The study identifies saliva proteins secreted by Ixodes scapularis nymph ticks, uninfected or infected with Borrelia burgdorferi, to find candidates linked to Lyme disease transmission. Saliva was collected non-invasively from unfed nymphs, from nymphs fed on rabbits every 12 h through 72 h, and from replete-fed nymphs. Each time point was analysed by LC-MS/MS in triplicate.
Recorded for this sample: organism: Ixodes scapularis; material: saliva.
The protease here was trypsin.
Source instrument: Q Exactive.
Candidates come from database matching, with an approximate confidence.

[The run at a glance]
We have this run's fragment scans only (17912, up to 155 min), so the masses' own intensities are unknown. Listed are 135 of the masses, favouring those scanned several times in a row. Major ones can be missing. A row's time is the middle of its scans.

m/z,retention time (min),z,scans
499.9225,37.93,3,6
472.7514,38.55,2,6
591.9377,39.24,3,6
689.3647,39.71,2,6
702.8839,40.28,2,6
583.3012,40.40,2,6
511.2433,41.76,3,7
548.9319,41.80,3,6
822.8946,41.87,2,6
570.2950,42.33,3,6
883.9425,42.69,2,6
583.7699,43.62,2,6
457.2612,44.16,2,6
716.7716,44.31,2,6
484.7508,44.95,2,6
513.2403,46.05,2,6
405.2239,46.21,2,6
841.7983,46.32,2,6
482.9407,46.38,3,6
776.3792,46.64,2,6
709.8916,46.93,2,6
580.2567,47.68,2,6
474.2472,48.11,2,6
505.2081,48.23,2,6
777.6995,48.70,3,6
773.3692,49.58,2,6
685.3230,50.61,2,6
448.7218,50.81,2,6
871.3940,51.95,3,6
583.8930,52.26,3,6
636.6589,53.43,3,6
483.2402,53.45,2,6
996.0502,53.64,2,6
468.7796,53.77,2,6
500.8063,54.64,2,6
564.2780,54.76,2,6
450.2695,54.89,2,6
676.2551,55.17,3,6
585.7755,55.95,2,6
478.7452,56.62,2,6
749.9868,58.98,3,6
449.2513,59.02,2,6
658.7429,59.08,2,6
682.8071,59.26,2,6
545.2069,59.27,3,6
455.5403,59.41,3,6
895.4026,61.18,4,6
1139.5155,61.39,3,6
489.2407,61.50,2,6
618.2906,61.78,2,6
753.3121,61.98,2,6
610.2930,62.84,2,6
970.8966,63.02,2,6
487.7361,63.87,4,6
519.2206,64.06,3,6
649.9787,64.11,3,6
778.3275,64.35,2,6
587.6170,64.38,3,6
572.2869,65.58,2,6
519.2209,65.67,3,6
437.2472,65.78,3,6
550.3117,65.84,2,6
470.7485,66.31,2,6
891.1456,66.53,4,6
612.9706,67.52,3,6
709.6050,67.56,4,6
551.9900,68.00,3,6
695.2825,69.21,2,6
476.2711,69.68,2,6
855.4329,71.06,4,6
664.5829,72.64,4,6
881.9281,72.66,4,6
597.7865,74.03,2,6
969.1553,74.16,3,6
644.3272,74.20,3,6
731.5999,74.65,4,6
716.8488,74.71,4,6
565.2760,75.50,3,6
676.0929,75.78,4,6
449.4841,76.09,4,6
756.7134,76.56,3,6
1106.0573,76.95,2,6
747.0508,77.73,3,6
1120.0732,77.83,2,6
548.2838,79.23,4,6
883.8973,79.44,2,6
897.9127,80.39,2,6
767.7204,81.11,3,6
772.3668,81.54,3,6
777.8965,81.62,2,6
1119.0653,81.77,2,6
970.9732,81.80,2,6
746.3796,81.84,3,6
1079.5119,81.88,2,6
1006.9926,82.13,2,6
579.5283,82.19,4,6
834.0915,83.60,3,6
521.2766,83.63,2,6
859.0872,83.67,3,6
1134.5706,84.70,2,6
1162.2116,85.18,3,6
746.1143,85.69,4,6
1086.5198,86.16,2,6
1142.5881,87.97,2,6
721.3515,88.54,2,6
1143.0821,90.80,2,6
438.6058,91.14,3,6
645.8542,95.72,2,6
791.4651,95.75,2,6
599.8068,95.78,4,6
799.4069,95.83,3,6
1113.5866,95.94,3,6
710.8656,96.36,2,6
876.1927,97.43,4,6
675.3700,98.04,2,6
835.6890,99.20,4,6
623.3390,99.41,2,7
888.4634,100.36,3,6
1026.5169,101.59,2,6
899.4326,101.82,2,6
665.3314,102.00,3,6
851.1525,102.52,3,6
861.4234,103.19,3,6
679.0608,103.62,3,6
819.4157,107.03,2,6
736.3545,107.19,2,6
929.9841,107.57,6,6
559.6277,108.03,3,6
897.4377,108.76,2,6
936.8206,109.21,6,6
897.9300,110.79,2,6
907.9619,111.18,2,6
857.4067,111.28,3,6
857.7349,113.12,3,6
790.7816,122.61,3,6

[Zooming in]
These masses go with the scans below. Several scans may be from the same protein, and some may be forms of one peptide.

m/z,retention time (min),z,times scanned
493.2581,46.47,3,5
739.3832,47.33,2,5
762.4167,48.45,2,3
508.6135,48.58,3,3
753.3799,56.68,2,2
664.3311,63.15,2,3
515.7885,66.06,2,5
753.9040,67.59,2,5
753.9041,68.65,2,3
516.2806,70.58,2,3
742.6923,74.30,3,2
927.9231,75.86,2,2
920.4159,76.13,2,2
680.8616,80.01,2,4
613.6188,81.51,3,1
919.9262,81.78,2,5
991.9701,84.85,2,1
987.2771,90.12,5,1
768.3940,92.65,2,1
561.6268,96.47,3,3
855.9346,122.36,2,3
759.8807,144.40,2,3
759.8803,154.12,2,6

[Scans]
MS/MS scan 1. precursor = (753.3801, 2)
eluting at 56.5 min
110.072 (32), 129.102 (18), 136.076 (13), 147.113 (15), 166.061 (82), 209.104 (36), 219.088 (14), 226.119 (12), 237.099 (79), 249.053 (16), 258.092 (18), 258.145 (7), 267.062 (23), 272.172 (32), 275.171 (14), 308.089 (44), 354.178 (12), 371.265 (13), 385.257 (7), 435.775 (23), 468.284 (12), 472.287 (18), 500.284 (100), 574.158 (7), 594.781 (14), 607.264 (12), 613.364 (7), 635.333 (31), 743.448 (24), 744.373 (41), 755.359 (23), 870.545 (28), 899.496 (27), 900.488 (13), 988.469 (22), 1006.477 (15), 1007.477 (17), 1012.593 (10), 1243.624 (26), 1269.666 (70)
Hits:
#1 (fo)-HAPC(cam)LGQTLPQQK (confidence 85%)
From: Putative salivary protein (8037993, Q4PN05)
Interpreted peaks: 500.284 [y4+], 166.061 [b1+], 237.099 [b2+], 1269.666 [y11+], 744.373 [prec-H2O++], 209.104 [a2+], 110.072 [Imm-H], 635.333 [y11++], 899.496 [y8+], 988.469 [b9-H2O+], 129.102 [y1-H2O+], 258.092 [int PC(cam)], 1007.477 [b9+ 13C], 147.113 [y1+], 1006.477 [b9+], 219.088 [b2-H2O+], 275.171 [y2+], 226.119 [int PQ], 607.264 [b5+], 354.178 [int PQQ], 613.364 [y5+], 258.145 [y2-NH3+]

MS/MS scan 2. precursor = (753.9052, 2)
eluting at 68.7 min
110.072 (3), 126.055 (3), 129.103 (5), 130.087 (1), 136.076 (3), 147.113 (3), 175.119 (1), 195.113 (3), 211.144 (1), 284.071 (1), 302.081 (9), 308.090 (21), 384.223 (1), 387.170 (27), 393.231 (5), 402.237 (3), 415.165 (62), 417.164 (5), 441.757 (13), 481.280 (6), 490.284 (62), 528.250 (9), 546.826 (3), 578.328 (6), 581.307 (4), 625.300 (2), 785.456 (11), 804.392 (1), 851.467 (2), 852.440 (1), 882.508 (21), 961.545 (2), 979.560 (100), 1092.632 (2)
Hits:
#1 C(pyrocam)SALLPPPGTKPTGK (confidence 70%)
From: Putative salivary protein (8037993, Q4PN05), if the peptide is right
Interpreted peaks: 979.560 [y10+], 415.165 [b4+], 490.284 [y10++], 387.170 [a4+], 882.508 [y9+], 441.757 [y9++], 785.456 [y8+], 302.081 [b3+], 528.250 [b5+], 481.280 [y10-H2O++], 578.328 [int PPPGTK], 129.103 [y1-H2O+], 393.231 [y8++], 546.826 [y11++], 402.237 [y4+], 195.113 [int PP], 147.113 [y1+], 961.545 [y10-H2O+], 625.300 [b6+], 284.071 [b3-H2O+], 130.087 [y1-NH3+], 384.223 [y4-H2O+], 211.144 [int LP]

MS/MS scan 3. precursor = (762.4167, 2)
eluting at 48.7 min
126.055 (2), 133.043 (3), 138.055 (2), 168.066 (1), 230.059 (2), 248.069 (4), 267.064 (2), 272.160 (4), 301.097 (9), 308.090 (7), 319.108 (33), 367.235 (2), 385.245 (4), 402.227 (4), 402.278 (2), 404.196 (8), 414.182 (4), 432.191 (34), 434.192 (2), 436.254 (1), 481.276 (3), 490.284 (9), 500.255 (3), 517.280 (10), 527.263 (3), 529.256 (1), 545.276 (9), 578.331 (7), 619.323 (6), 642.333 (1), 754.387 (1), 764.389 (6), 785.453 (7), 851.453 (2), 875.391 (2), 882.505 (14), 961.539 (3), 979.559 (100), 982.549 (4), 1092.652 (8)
Hits:
#1 C(cam)SALLPPPGTKPTGK (confidence 99%)
From: Putative salivary protein (8037993, Q4PN05)
Interpreted peaks: 979.559 [y10+], 432.191 [b4+], 319.108 [b3+], 882.505 [y9+], 517.280 [a5+], 545.276 [b5+], 490.284 [y10++], 301.097 [b3-H2O+], 404.196 [a4+], 1092.652 [y11+], 578.331 [int PPPGTK], 785.453 [y8+], 385.245 [int SALL], 414.182 [b4-H2O+], 272.160 [int SAL], 248.069 [b2+], 527.263 [b5-H2O+], 481.276 [y10-H2O++], 133.043 [a1+], 230.059 [b2-H2O+], 642.333 [b6+]

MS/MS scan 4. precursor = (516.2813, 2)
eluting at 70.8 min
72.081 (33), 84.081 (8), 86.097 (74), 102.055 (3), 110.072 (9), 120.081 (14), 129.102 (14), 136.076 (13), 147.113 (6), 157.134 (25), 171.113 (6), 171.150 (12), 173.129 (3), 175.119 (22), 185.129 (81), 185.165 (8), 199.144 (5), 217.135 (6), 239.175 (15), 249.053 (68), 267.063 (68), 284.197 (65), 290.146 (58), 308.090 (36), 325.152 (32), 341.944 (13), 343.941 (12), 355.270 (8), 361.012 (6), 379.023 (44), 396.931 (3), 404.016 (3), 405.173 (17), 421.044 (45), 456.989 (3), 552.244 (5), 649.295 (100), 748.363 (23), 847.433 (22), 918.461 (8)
Hits:
#1 IAVVPFN(deam)DR (confidence 99%)
From: Putative salivary protein (8037993, Q4PN05)
Interpreted peaks: 649.295 [y5+], 185.129 [b2+], 86.097 [Imm-L/I], 284.197 [b3+], 290.146 [y2+], 72.081 [Imm-V], 325.152 [y5++], 157.134 [a2+], 748.363 [y6+], 847.433 [y7+], 175.119 [y1+], 405.173 [y3+], 120.081 [Imm-F], 171.150 [int VV-CO], 918.461 [y8+], 171.113 [int AV], 199.144 [int VV], 552.244 [y4+]

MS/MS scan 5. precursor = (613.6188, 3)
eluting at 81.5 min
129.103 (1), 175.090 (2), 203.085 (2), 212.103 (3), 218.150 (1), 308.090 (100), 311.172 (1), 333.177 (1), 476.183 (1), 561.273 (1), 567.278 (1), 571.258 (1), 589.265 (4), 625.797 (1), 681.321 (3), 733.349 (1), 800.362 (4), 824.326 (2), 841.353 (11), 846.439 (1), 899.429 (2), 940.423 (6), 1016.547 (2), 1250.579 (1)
Hits:
#1 MAASDLPNVVC(cam)NSFDAK (confidence 99%)
From: Putative salivary protein (8037993, Q4PN05)
Interpreted peaks: 841.353 [y7+], 940.423 [y8+], 800.362 [b8+], 589.265 [b6+], 681.321 [y6+], 899.429 [b9+], 203.085 [b2+], 824.326 [y7-NH3+], 175.090 [a2+], 218.150 [y2+], 625.797 [y11++], 571.258 [b6-H2O+], 476.183 [b5+], 567.278 [y5+], 1250.579 [y11+], 561.273 [a6+], 129.103 [y1-H2O+], 333.177 [y3+], 311.172 [int PNV]

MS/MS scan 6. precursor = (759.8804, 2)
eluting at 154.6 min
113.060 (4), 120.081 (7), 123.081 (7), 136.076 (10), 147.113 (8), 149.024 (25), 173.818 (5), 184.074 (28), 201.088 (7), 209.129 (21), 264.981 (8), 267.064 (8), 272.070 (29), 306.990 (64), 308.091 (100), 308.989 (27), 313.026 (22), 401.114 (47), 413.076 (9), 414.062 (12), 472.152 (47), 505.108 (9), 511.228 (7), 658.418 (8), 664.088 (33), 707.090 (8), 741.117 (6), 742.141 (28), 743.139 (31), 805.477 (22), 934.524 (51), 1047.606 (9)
Hits:
#1 C(pyrocam)GAEAIEFGEILVK (confidence 70%)
From: Putative salivary protein (8037993, Q4PN05), if the peptide is right
Interpreted peaks: 934.524 [y8+], 472.152 [b5+], 401.114 [b4+], 272.070 [b3+], 805.477 [y7+], 1047.606 [y9+], 658.418 [y6+], 147.113 [y1+], 120.081 [Imm-F]

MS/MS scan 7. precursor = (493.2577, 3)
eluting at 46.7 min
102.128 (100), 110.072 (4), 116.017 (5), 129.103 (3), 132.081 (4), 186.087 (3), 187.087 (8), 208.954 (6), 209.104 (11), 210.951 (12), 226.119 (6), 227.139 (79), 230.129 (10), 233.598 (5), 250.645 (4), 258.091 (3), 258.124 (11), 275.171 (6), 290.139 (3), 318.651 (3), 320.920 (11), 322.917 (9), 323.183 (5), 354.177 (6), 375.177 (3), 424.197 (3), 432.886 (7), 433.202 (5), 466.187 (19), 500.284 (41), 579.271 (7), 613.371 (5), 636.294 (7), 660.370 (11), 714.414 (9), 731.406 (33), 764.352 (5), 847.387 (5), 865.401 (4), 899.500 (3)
Against scan 1, this peptide measures about 27.99 Da lighter. Shared peaks include that scan's y2+, y4+, y5+ and y8+. Shifted by that mass: scan 1's b2+ to 209.104, b5+ to 579.271.
Hits:
#1 HAPC(cam)LGQTLPQQK (confidence 99%)
From: Putative salivary protein (8037993, Q4PN05)
Interpreted peaks: 500.284 [y4+], 466.187 [b4+], 209.104 [b2+], 714.414 [y6+], 579.271 [b5+], 636.294 [b6+], 275.171 [y2+], 354.177 [int PQQ], 613.371 [y5+], 764.352 [b7+], 233.598 [b4++], 847.387 [b8-H2O+], 433.202 [b8++], 110.072 [Imm-H], 865.401 [b8+], 250.645 [y4++], 424.197 [b8-H2O++], 129.103 [y1-H2O+], 290.139 [b5++], 318.651 [b6++], 899.500 [y8+]

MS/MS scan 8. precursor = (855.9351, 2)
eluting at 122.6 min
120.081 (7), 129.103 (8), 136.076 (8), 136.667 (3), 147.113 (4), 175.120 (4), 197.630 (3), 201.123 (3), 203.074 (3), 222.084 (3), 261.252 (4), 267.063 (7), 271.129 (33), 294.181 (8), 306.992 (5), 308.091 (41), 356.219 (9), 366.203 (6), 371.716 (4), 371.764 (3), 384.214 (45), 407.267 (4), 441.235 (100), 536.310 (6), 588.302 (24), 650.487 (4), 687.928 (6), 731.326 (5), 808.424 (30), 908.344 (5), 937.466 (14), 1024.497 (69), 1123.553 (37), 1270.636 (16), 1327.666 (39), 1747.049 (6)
Hits:
#1 (fo)-ELIGFVSEGSQELFK (confidence 90%)
From: Putative salivary protein (8037993, Q4PN05)
Interpreted peaks: 441.235 [b4+], 1024.497 [y9+], 384.214 [b3+], 1327.666 [y12+], 271.129 [b2+], 808.424 [y7+], 588.302 [b5+], 1270.636 [y11+], 937.466 [y8+], 356.219 [a3+], 129.103 [y1-H2O+], 294.181 [y2+], 120.081 [Imm-F], 536.310 [y4+], 366.203 [b3-H2O+], 407.267 [y3+], 147.113 [y1+]

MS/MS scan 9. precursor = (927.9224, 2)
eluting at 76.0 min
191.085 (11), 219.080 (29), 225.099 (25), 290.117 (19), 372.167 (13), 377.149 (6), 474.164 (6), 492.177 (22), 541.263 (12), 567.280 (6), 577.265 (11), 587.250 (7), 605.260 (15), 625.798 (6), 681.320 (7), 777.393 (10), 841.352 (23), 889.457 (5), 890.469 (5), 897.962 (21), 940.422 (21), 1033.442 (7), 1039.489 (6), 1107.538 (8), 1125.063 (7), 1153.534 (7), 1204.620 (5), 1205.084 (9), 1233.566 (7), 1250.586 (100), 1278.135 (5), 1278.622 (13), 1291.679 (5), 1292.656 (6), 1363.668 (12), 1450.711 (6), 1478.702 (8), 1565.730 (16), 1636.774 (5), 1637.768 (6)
Against scan 5, the neutral mass is about 16.00 Da heavier. Recurring here: that scan's y5+, y6+, y7+, y8+, y11+ and y11++. Shifted by that mass: that scan's b2+ to 219.080, b5+ to 492.177, b6+ to 605.260.
Hits:
#1 M(ox)AASDLPNVVC(cam)NSFDAK (confidence 99%)
From: Putative salivary protein (8037993, Q4PN05)
Interpreted peaks: 1250.586 [y11+], 219.080 [b2+], 841.352 [y7+], 492.177 [b5+], 940.422 [y8+], 290.117 [b3+], 1565.730 [y14+], 605.260 [b6+], 541.263 [b6-CH4SO+], 1363.668 [y12+], 191.085 [a2+], 577.265 [y10++], 1478.702 [y13+], 587.250 [b6-H2O+], 1153.534 [y10+], 681.320 [y6+], 1233.566 [y11-NH3+], 1637.768 [y15+ 13C], 625.798 [y11++], 474.164 [b5-H2O+], 1039.489 [y9+], 567.280 [y5+], 377.149 [b4+], 1636.774 [y15+]

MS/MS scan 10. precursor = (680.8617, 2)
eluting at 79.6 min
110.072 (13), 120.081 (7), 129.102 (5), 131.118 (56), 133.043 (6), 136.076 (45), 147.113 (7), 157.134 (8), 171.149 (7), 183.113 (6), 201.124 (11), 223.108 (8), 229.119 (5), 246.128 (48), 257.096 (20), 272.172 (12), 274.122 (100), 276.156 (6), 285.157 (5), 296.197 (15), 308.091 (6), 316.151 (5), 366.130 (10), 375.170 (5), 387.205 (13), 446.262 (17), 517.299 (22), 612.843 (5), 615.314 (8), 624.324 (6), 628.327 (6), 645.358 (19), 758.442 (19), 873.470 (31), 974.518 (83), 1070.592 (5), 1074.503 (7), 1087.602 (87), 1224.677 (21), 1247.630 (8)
Hits:
#1 LC(cam)LTDIQAGLEK (confidence 99%)
From: Putative salivary protein (8037993, Q4PN05)
Interpreted peaks: 274.122 [b2+], 1087.602 [y10+], 974.518 [y9+], 246.128 [a2+], 873.470 [y8+], 517.299 [y5+], 758.442 [y7+], 645.358 [y6+], 446.262 [y4+], 387.205 [b3+], 201.124 [int DI-CO], 615.314 [y11-H2O++], 1247.630 [y11+], 147.113 [y1+], 628.327 [y6-NH3+], 133.043 [Imm-C(cam)], 276.156 [y2+], 624.324 [y11++], 129.102 [y1-H2O+], 229.119 [int DI], 375.170 [int C(cam)LT]

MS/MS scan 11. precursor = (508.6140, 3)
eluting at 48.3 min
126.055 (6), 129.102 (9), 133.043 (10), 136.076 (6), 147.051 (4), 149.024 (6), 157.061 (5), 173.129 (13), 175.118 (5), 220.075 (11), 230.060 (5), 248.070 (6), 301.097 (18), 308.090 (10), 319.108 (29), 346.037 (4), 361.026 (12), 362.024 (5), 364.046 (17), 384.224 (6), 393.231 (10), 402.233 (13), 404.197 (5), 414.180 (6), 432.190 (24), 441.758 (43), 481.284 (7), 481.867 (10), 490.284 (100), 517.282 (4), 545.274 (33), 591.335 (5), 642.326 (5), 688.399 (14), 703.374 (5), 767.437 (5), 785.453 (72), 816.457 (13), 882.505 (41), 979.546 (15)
Same neutral mass as scan 3, at another charge and at about the same time. Shared peaks include scan 3's b3+, b4+, b5+, b6+, y8+, y9+, y10+ and y10++.
Hits:
#1 C(cam)SALLPPPGTKPTGK (confidence 99%)
From: Putative salivary protein (8037993, Q4PN05)
Interpreted peaks: 490.284 [y10++], 785.453 [y8+], 441.758 [y9++], 882.505 [y9+], 545.274 [b5+], 319.108 [b3+], 432.190 [b4+], 301.097 [b3-H2O+], 979.546 [y10+], 688.399 [y7+], 402.233 [y4+], 220.075 [a2+], 133.043 [a1+], 393.231 [y8++], 129.102 [y1-H2O+], 481.284 [y10-H2O++], 248.070 [b2+], 384.224 [y4-H2O+], 414.180 [b4-H2O+], 642.326 [b6+], 230.060 [b2-H2O+], 404.197 [a4+], 767.437 [y8-H2O+], 517.282 [a5+]

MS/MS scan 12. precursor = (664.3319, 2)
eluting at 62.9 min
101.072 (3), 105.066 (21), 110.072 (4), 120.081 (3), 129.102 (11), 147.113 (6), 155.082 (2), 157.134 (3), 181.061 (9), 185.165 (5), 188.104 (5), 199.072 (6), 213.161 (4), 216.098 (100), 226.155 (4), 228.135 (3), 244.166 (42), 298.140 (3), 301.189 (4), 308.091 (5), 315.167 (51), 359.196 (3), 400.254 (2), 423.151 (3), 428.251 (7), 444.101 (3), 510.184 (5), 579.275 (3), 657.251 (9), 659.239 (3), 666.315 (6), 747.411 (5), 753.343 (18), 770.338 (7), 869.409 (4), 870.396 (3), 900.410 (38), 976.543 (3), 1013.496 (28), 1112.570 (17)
Hits:
#1 SQVIFSSGYDPK (confidence 75%)
Interpreted peaks: 216.098 [b2+], 315.167 [b3+], 244.166 [y2+], 900.410 [y8+], 1013.496 [y9+], 753.343 [y7+], 1112.570 [y10+], 129.102 [y1-H2O+], 428.251 [b4+], 666.315 [y6+], 199.072 [b2-NH3+], 147.113 [y1+], 185.165 [int VI-CO], 188.104 [a2+], 226.155 [y2-H2O+], 213.161 [int VI], 359.196 [y3+], 120.081 [Imm-F], 423.151 [int SGYD], 579.275 [y5+], 298.140 [b3-NH3+], 228.135 [int QV], 101.072 [Imm-Q], 400.254 [a4+]

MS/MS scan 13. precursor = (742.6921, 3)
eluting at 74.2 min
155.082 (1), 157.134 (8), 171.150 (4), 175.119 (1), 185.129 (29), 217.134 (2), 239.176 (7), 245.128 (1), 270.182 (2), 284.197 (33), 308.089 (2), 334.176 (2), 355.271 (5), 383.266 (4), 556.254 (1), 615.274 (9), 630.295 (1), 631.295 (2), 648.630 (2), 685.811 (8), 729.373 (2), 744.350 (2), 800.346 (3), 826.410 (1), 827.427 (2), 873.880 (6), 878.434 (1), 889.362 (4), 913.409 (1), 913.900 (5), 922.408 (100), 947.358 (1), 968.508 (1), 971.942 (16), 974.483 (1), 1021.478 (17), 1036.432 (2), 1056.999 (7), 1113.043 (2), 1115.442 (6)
Compared with scan 4, this peptide measures about 1194.51 Da heavier. The peaks in common include that scan's b2+, b3+ and y1+. Shifted by that mass, divided by the ion's charge: that scan's y5++ to 922.408 (y15++ here).
Hits:
#1 IAVVPFNDRVPAAC(cam)C(cam)MYSR (confidence 99%)
From: Putative salivary protein (8037993, Q4PN05)
Interpreted peaks: 922.408 [y15++], 284.197 [b3+], 185.129 [b2+], 1021.478 [y17++], 971.942 [y16++], 157.134 [a2+], 685.811 [y11++], 1056.999 [y18++], 1115.442 [y9+], 873.880 [y14++], 355.271 [a4+], 913.900 [y15-NH3++], 383.266 [b4+], 800.346 [y13++], 729.373 [int PFNDRV], 270.182 [int AVV], 913.409 [y15-H2O++], 175.119 [y1+], 947.358 [y7+], 556.254 [y4+], 245.128 [y2-NH3+]

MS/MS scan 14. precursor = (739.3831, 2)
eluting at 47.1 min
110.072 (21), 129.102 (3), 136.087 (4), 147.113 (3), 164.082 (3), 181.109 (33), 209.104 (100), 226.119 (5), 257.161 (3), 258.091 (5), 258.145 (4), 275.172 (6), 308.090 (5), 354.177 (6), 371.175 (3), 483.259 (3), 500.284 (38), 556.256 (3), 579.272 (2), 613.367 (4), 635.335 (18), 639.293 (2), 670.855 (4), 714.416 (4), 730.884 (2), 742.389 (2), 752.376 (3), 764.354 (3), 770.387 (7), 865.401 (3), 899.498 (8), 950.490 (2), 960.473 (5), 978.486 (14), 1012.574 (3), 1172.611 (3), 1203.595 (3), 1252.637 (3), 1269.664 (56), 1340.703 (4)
The same neutral mass as scan 7, at another charge and at about the same time. The peaks in common include that scan's b5+, b7+, b8+, y2+, y4+, y5+, y6+ and y8+.
Hits:
#1 HAPC(cam)LGQTLPQQK (confidence 99%)
From: Putative salivary protein (8037993, Q4PN05)
Interpreted peaks: 209.104 [b2+], 1269.664 [y11+], 500.284 [y4+], 181.109 [a2+], 110.072 [Imm-H], 635.335 [y11++], 978.486 [b9+], 899.498 [y8+], 275.172 [y2+], 354.177 [int PQQ], 258.091 [int PC(cam)], 960.473 [b9-H2O+], 226.119 [int PQ], 714.416 [y6+], 258.145 [y2-NH3+], 613.367 [y5+], 670.855 [y12++], 1340.703 [y12+], 1012.574 [y9+], 1172.611 [y10+], 147.113 [y1+], 556.256 [int PC(cam)LGQ], 865.401 [b8+], 129.102 [y1-H2O+], 483.259 [y4-NH3+], 371.175 [int PC(cam)L], 1252.637 [y11-NH3+], 257.161 [y2-H2O+], 1203.595 [b11+], 764.354 [b7+], 950.490 [a9+], 579.272 [b5+]

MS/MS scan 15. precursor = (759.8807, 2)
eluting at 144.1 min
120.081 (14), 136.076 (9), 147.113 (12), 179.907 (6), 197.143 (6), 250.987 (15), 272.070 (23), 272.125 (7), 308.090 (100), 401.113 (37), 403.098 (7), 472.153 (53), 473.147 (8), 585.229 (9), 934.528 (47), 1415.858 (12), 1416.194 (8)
Hits:
#1 C(pyrocam)GAEAIEFGEILVK (confidence 40%)
From: Putative salivary protein (8037993, Q4PN05), if the peptide is right
Interpreted peaks: 472.153 [b5+], 934.528 [y8+], 401.113 [b4+], 272.070 [b3+], 120.081 [Imm-F], 147.113 [y1+], 585.229 [b6+], 272.125 [int AEA]

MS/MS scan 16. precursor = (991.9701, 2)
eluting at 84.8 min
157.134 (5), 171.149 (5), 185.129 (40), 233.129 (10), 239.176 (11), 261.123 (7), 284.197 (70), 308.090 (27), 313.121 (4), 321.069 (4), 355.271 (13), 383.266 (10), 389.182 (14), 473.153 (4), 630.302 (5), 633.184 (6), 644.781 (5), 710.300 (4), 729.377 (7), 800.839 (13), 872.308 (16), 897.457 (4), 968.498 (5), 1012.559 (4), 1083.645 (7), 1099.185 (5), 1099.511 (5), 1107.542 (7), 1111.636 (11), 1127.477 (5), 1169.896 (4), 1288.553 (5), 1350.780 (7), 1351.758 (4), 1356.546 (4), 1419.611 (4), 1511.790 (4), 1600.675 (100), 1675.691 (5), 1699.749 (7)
Relative to scan 13, the neutral mass is about 243.13 Da lighter. Shared peaks include that scan's b2+, b3+ and b4+. Moved by the same mass, divided by the ion's charge: that scan's y4+ to 313.121 (y2+ here), y9+ to 872.308 (y7+ here), y15++ to 800.839 (y13++ here).
Hits:
#1 IAVVPFNDRVPAAC(cam)C(cam)MY (confidence 99%)
From: Putative salivary protein (8037993, Q4PN05)
Interpreted peaks: 1600.675 [y13+], 284.197 [b3+], 185.129 [b2+], 872.308 [y7+], 800.839 [y13++], 355.271 [a4+], 1111.636 [b10+], 383.266 [b4+], 1699.749 [y14+], 633.184 [y4+], 157.134 [a2+], 630.302 [int PFNDR], 1127.477 [y9+], 1012.559 [b9+], 313.121 [y2+], 1356.546 [y11+], 321.069 [int C(cam)C(cam)], 473.153 [y3+]

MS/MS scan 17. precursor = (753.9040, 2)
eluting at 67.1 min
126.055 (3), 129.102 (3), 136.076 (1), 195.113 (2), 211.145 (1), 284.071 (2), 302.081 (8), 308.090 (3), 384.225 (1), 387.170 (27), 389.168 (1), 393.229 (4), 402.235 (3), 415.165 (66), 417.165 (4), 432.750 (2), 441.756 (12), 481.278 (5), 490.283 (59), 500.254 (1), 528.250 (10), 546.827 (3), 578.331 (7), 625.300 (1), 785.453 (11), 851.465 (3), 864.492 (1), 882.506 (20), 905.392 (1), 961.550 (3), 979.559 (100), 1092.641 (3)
Hits:
#1 C(pyrocam)SALLPPPGTKPTGK (confidence 40%)
From: Putative salivary protein (8037993, Q4PN05), if the peptide is right
Interpreted peaks: 979.559 [y10+], 415.165 [b4+], 490.283 [y10++], 387.170 [a4+], 882.506 [y9+], 441.756 [y9++], 785.453 [y8+], 528.250 [b5+], 302.081 [b3+], 578.331 [int PPPGTK], 481.278 [y10-H2O++], 393.229 [y8++], 402.235 [y4+], 1092.641 [y11+], 961.550 [y10-H2O+], 546.827 [y11++], 129.102 [y1-H2O+], 195.113 [int PP], 284.071 [b3-H2O+], 432.750 [y9-H2O++], 384.225 [y4-H2O+], 625.300 [b6+], 500.254 [a5+], 211.145 [int LP], 864.492 [y9-H2O+]

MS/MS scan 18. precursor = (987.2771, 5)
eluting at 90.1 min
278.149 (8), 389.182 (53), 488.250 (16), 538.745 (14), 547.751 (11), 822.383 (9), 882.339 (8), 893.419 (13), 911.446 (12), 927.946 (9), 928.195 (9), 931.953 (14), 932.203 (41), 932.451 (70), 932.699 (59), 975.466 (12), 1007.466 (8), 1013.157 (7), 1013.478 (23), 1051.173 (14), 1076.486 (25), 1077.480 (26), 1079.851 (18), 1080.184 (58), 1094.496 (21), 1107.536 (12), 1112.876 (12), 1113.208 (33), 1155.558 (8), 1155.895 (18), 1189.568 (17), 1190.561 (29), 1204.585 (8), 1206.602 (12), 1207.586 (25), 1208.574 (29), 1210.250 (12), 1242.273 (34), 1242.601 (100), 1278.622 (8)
Hits: none found

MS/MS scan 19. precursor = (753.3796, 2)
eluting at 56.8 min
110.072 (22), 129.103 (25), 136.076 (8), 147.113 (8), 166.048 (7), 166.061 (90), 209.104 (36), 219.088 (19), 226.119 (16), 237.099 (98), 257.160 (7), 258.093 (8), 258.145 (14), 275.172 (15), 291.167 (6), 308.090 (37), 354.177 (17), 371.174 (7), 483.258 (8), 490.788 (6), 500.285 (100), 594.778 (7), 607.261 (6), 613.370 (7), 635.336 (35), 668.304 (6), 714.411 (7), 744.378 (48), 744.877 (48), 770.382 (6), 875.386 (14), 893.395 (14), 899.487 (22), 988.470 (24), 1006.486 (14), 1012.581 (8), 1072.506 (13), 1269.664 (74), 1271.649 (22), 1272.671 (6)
Same precursor as scan 1 and at about the same time. Shared peaks include scan 1's b9+, y1+, y2+, y4+, y5+, y8+, y11+ and y11++.
Hits:
#1 (fo)-HAPC(cam)LGQTLPQQK (confidence 85%)
From: Putative salivary protein (8037993, Q4PN05)
Interpreted peaks: 500.285 [y4+], 237.099 [b2+], 166.061 [b1+], 1269.664 [y11+], 744.877 [prec-H2O++ 13C], 744.378 [prec-H2O++], 209.104 [a2+], 635.336 [y11++], 129.103 [y1-H2O+], 988.470 [b9-H2O+], 110.072 [Imm-H], 899.487 [y8+], 219.088 [b2-H2O+], 354.177 [int PQQ], 226.119 [int PQ], 275.172 [y2+], 875.386 [b8-H2O+], 258.145 [y2-NH3+], 1006.486 [b9+], 893.395 [b8+], 483.258 [y4-NH3+], 258.093 [int PC(cam)], 147.113 [y1+], 1012.581 [y9+], 714.411 [y6+], 613.370 [y5+], 371.174 [int PC(cam)L], 257.160 [y2-H2O+], 607.261 [b5+]

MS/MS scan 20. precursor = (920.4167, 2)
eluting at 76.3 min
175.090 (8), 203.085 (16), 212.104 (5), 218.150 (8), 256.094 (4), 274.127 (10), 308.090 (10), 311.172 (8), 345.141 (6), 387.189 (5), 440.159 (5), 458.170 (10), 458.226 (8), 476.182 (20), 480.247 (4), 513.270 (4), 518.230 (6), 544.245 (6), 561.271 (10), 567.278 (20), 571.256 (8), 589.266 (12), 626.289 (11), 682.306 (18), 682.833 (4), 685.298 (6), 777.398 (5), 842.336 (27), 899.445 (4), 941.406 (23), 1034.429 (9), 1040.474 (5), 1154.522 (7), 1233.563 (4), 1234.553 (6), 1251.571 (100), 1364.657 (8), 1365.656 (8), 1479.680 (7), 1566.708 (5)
Compared with scan 5, this peptide measures about 0.98 Da heavier. Shared peaks include scan 5's b2+, b5+, b6+, y2+ and y5+. Shifted by that mass, divided by the ion's charge: scan 5's y6+ to 682.306, y7+ to 842.336, y8+ to 941.406, y11+ to 1251.571, y11++ to 626.289.
Hits:
#1 MAASDLPNVVC(cam)N(deam)SFDAK (confidence 99%)
From: Putative salivary protein (8037993, Q4PN05)
Interpreted peaks: 1251.571 [y11+], 842.336 [y7+], 941.406 [y8+], 567.278 [y5+], 476.182 [b5+], 682.306 [y6+], 203.085 [b2+], 589.266 [b6+], 626.289 [y11++], 561.271 [a6+], 458.170 [b5-H2O+], 311.172 [int PNV], 1365.656 [y12+ 13C], 1364.657 [y12+], 175.090 [a2+], 571.256 [b6-H2O+], 218.150 [y2+], 1154.522 [y10+], 1479.680 [y13+], 685.298 [int PNVVC(cam)N(deam)], 345.141 [int AASD], 1234.553 [y11-NH3+], 212.104 [int PN], 1040.474 [y9+], 1566.708 [y14+], 387.189 [int ASDL], 480.247 [y4+], 682.833 [y12++], 1233.563 [y11-H2O+]

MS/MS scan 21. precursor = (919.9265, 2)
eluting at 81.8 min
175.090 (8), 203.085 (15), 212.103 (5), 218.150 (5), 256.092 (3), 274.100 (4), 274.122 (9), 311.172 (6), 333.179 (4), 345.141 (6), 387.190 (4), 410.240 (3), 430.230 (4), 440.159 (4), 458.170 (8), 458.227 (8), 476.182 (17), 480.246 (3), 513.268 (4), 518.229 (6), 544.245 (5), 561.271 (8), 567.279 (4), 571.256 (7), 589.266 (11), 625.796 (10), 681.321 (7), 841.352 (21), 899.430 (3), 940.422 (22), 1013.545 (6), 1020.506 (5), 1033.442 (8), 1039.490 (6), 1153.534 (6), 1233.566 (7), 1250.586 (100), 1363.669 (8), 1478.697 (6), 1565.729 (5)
Same neutral mass as scan 5, at another charge and at about the same time. Recurring here: that scan's y2+, y3+, y5+, y6+, y7+, y8+, y11+ and y11++.
Hits:
#1 MAASDLPNVVC(cam)NSFDAK (confidence 99%)
From: Putative salivary protein (8037993, Q4PN05)
Interpreted peaks: 1250.586 [y11+], 940.422 [y8+], 841.352 [y7+], 476.182 [b5+], 203.085 [b2+], 589.266 [b6+], 625.796 [y11++], 274.122 [b3+], 561.271 [a6+], 1363.669 [y12+], 175.090 [a2+], 458.170 [b5-H2O+], 681.321 [y6+], 571.256 [b6-H2O+], 1233.566 [y11-NH3+], 1153.534 [y10+], 1039.490 [y9+], 345.141 [int AASD], 311.172 [int PNV], 1478.697 [y13+], 1565.729 [y14+], 212.103 [int PN], 218.150 [y2+], 567.279 [y5+], 387.190 [int ASDL], 333.179 [y3+], 480.246 [y4+], 899.430 [b9+], 410.240 [int PNVV]

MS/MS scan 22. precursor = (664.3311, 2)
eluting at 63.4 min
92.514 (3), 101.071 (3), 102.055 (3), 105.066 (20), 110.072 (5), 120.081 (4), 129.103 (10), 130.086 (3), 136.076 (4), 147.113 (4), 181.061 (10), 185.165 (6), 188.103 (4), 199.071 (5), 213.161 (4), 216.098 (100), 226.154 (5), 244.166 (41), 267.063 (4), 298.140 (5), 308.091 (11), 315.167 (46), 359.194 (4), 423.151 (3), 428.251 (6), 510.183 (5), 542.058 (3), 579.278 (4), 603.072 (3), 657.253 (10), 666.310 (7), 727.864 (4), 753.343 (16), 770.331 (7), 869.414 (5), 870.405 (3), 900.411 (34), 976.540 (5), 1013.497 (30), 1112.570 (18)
Hits:
#1 SQVIFSSGYDPK (confidence 75%)
Interpreted peaks: 216.098 [b2+], 315.167 [b3+], 244.166 [y2+], 900.411 [y8+], 1013.497 [y9+], 1112.570 [y10+], 753.343 [y7+], 129.103 [y1-H2O+], 666.310 [y6+], 185.165 [int VI-CO], 428.251 [b4+], 199.071 [b2-NH3+], 226.154 [y2-H2O+], 298.140 [b3-NH3+], 147.113 [y1+], 120.081 [Imm-F], 213.161 [int VI], 136.076 [Imm-Y], 188.103 [a2+], 579.278 [y5+], 359.194 [y3+], 423.151 [int SGYD], 130.086 [y1-NH3+], 101.071 [Imm-Q]

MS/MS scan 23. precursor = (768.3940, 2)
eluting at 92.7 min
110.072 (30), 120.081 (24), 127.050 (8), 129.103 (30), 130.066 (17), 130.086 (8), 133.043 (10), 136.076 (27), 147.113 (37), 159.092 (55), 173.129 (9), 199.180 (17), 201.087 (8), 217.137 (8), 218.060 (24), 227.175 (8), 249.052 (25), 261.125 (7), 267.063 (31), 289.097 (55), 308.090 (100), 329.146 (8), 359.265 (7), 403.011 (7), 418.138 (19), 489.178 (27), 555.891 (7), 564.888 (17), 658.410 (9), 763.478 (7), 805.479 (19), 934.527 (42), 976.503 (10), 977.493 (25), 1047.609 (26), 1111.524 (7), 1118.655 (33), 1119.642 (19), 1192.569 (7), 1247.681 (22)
Hits:
#1 C(cam)GAEAIEFGEILVK (confidence 99%)
From: Putative salivary protein (8037993, Q4PN05)
Interpreted peaks: 289.097 [b3+], 934.527 [y8+], 147.113 [y1+], 1118.655 [y10+], 129.103 [y1-H2O+], 489.178 [b5+], 1047.609 [y9+], 218.060 [b2+], 120.081 [Imm-F], 1247.681 [y11+], 418.138 [b4+], 805.479 [y7+], 199.180 [int IL-CO], 133.043 [a1+], 658.410 [y6+], 201.087 [int AE], 227.175 [int IL], 130.086 [y1-NH3+], 329.146 [int GAEA], 359.265 [y3+]

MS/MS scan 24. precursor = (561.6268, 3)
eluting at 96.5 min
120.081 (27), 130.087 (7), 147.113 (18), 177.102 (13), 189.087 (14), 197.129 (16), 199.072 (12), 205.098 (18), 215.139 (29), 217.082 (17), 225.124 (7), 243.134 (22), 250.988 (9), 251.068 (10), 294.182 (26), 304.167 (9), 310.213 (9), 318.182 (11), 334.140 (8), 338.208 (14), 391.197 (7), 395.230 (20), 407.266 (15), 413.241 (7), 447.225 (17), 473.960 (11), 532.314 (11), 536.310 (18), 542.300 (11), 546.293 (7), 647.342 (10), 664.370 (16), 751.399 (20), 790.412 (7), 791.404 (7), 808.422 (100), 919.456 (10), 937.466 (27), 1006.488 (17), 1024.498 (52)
Against scan 8, this peptide measures about 28.00 Da lighter. Recurring here: scan 8's y1+, y2+, y3+, y4+, y7+, y8+ and y9+. Shifted by that mass: that scan's b2+ to 243.134, b4+ to 413.241.
Hits:
#1 ELIGFVSEGSQELFK (confidence 99%)
From: Putative salivary protein (8037993, Q4PN05)
Interpreted peaks: 808.422 [y7+], 1024.498 [y9+], 215.139 [a2+], 937.466 [y8+], 120.081 [Imm-F], 294.182 [y2+], 243.134 [b2+], 395.230 [b4-H2O+], 751.399 [y6+], 536.310 [y4+], 205.098 [int GF], 147.113 [y1+], 1006.488 [y9-H2O+], 217.082 [int SE], 664.370 [y5+], 407.266 [y3+], 189.087 [int SE-CO], 338.208 [b3-H2O+], 177.102 [int GF-CO], 199.072 [int SE-H2O], 542.300 [b5-H2O+], 318.182 [int IGF], 647.342 [y5-NH3+], 919.456 [y8-H2O+], 304.167 [int GFV], 790.412 [y7-H2O+], 130.087 [y1-NH3+], 391.197 [int GFVS], 225.124 [b2-H2O+], 413.241 [b4+]

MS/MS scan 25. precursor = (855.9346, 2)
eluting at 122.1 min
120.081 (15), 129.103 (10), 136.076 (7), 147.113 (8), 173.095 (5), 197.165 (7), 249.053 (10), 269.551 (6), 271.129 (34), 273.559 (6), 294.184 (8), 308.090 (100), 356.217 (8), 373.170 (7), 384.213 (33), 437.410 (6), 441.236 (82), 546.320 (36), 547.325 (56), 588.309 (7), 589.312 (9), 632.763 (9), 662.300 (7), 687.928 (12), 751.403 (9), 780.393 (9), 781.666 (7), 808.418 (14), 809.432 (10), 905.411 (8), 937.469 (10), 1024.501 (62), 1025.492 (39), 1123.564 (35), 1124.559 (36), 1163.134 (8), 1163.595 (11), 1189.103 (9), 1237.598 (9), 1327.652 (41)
The same precursor as scan 8. The peaks in common include scan 8's b4+, b5+, y1+, y2+, y7+, y8+, y9+ and y12+.
Hits:
#1 (fo)-ELIGFVSEGSQELFK (confidence 90%)
From: Putative salivary protein (8037993, Q4PN05)
Interpreted peaks: 441.236 [b4+], 1024.501 [y9+], 1327.652 [y12+], 1124.559 [y10+ 13C], 1123.564 [y10+], 271.129 [b2+], 384.213 [b3+], 120.081 [Imm-F], 808.418 [y7+], 937.469 [y8+], 129.103 [y1-H2O+], 751.403 [y6+], 294.184 [y2+], 356.217 [a3+], 147.113 [y1+], 373.170 [int VSEG], 588.309 [b5+]

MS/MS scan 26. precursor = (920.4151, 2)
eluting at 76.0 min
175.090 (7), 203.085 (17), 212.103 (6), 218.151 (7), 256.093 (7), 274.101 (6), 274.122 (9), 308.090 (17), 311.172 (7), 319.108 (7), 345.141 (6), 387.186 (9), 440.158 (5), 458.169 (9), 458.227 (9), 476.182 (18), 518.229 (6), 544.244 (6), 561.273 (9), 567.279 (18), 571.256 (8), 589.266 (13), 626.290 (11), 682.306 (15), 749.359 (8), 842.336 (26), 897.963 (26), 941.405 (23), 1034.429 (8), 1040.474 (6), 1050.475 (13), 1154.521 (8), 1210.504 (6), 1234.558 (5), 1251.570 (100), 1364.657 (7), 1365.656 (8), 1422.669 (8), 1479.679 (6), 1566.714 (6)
The same precursor as scan 20 and at about the same time. The peaks in common include that scan's y8+, y9+, y10+, y11+, y11++, y12+, y13+ and y14+.
Hits:
#1 MAASDLPNVVC(cam)N(deam)SFDAK (confidence 99%)
From: Putative salivary protein (8037993, Q4PN05)
Interpreted peaks: 1251.570 [y11+], 842.336 [y7+], 941.405 [y8+], 476.182 [b5+], 567.279 [y5+], 203.085 [b2+], 682.306 [y6+], 589.266 [b6+], 626.290 [y11++], 274.122 [b3+], 387.186 [int ASDL], 458.169 [b5-H2O+], 561.273 [a6+], 1365.656 [y12+ 13C], 1154.521 [y10+], 571.256 [b6-H2O+], 175.090 [a2+], 1364.657 [y12+], 218.151 [y2+], 311.172 [int PNV], 1040.474 [y9+], 345.141 [int AASD], 212.103 [int PN], 1479.679 [y13+], 1566.714 [y14+]

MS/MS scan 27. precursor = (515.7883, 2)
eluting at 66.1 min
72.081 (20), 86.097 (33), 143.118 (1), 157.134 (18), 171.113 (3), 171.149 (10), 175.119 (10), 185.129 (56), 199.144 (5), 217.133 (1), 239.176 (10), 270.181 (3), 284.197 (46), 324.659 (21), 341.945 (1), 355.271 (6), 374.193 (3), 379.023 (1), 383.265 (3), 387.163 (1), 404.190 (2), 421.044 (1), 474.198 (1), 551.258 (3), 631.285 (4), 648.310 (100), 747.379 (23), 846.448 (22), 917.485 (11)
Against scan 4, this peptide measures about 0.99 Da lighter. The peaks in common include that scan's b2+, b3+ and y1+. Moved by the same mass, divided by the ion's charge: that scan's y3+ to 404.190, y4+ to 551.258, y5+ to 648.310, y5++ to 324.659, y6+ to 747.379.
Hits:
#1 IAVVPFNDR (confidence 99%)
From: Putative salivary protein (8037993, Q4PN05)
Interpreted peaks: 648.310 [y5+], 185.129 [b2+], 284.197 [b3+], 86.097 [Imm-L/I], 747.379 [y6+], 846.448 [y7+], 324.659 [y5++], 72.081 [Imm-V], 157.134 [a2+], 917.485 [y8+], 175.119 [y1+], 171.149 [int VV-CO], 355.271 [a4+], 199.144 [int VV], 631.285 [y5-NH3+], 383.265 [b4+], 171.113 [int AV], 551.258 [y4+], 374.193 [y6++], 270.181 [int AVV], 404.190 [y3+], 474.198 [int PFND], 387.163 [y3-NH3+], 143.118 [int AV-CO]

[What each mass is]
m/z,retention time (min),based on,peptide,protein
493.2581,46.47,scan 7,HAPC(cam)LGQTLPQQK,Putative salivary protein (Q4PN05)
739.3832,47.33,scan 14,HAPC(cam)LGQTLPQQK,Putative salivary protein (Q4PN05)
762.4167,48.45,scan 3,C(cam)SALLPPPGTKPTGK,Putative salivary protein (Q4PN05)
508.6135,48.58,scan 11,C(cam)SALLPPPGTKPTGK,Putative salivary protein (Q4PN05)
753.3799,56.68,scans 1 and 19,(fo)-HAPC(cam)LGQTLPQQK,Putative salivary protein (Q4PN05)
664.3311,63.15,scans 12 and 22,SQVIFSSGYDPK (uncertain),-
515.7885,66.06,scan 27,IAVVPFNDR,Putative salivary protein (Q4PN05)
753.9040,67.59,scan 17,C(pyrocam)SALLPPPGTKPTGK (only a guess),"Putative salivary protein (Q4PN05), if the peptide is right"
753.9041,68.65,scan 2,C(pyrocam)SALLPPPGTKPTGK (uncertain),"Putative salivary protein (Q4PN05), if the peptide is right"
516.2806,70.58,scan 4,IAVVPFN(deam)DR,Putative salivary protein (Q4PN05)
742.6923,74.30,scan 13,IAVVPFNDRVPAAC(cam)C(cam)MYSR,Putative salivary protein (Q4PN05)
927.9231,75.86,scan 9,M(ox)AASDLPNVVC(cam)NSFDAK,Putative salivary protein (Q4PN05)
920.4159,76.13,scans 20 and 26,MAASDLPNVVC(cam)N(deam)SFDAK,Putative salivary protein (Q4PN05)
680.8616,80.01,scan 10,LC(cam)LTDIQAGLEK,Putative salivary protein (Q4PN05)
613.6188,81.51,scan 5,MAASDLPNVVC(cam)NSFDAK,Putative salivary protein (Q4PN05)
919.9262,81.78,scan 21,MAASDLPNVVC(cam)NSFDAK,Putative salivary protein (Q4PN05)
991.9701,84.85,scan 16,IAVVPFNDRVPAAC(cam)C(cam)MY,Putative salivary protein (Q4PN05)
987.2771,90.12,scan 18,not assigned,-
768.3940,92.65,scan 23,C(cam)GAEAIEFGEILVK,Putative salivary protein (Q4PN05)
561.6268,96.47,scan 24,ELIGFVSEGSQELFK,Putative salivary protein (Q4PN05)
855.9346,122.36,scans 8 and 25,(fo)-ELIGFVSEGSQELFK,Putative salivary protein (Q4PN05)
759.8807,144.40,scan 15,C(pyrocam)GAEAIEFGEILVK (only a guess),"Putative salivary protein (Q4PN05), if the peptide is right"
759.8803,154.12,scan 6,C(pyrocam)GAEAIEFGEILVK (uncertain),"Putative salivary protein (Q4PN05), if the peptide is right"

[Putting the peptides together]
- Scans 1, 3, 4, 5, 7, 8, 9, 10, 11, 13, 14, 16, 19, 20, 21, 23, 24, 25, 26 and 27: 9 peptides of Putative salivary protein (8037993, Q4PN05). These scans cover residues 80-94, 110-153, 166-196 and 200-214 of its 229 residues. Scans 2, 6, 15 and 17 may belong here too.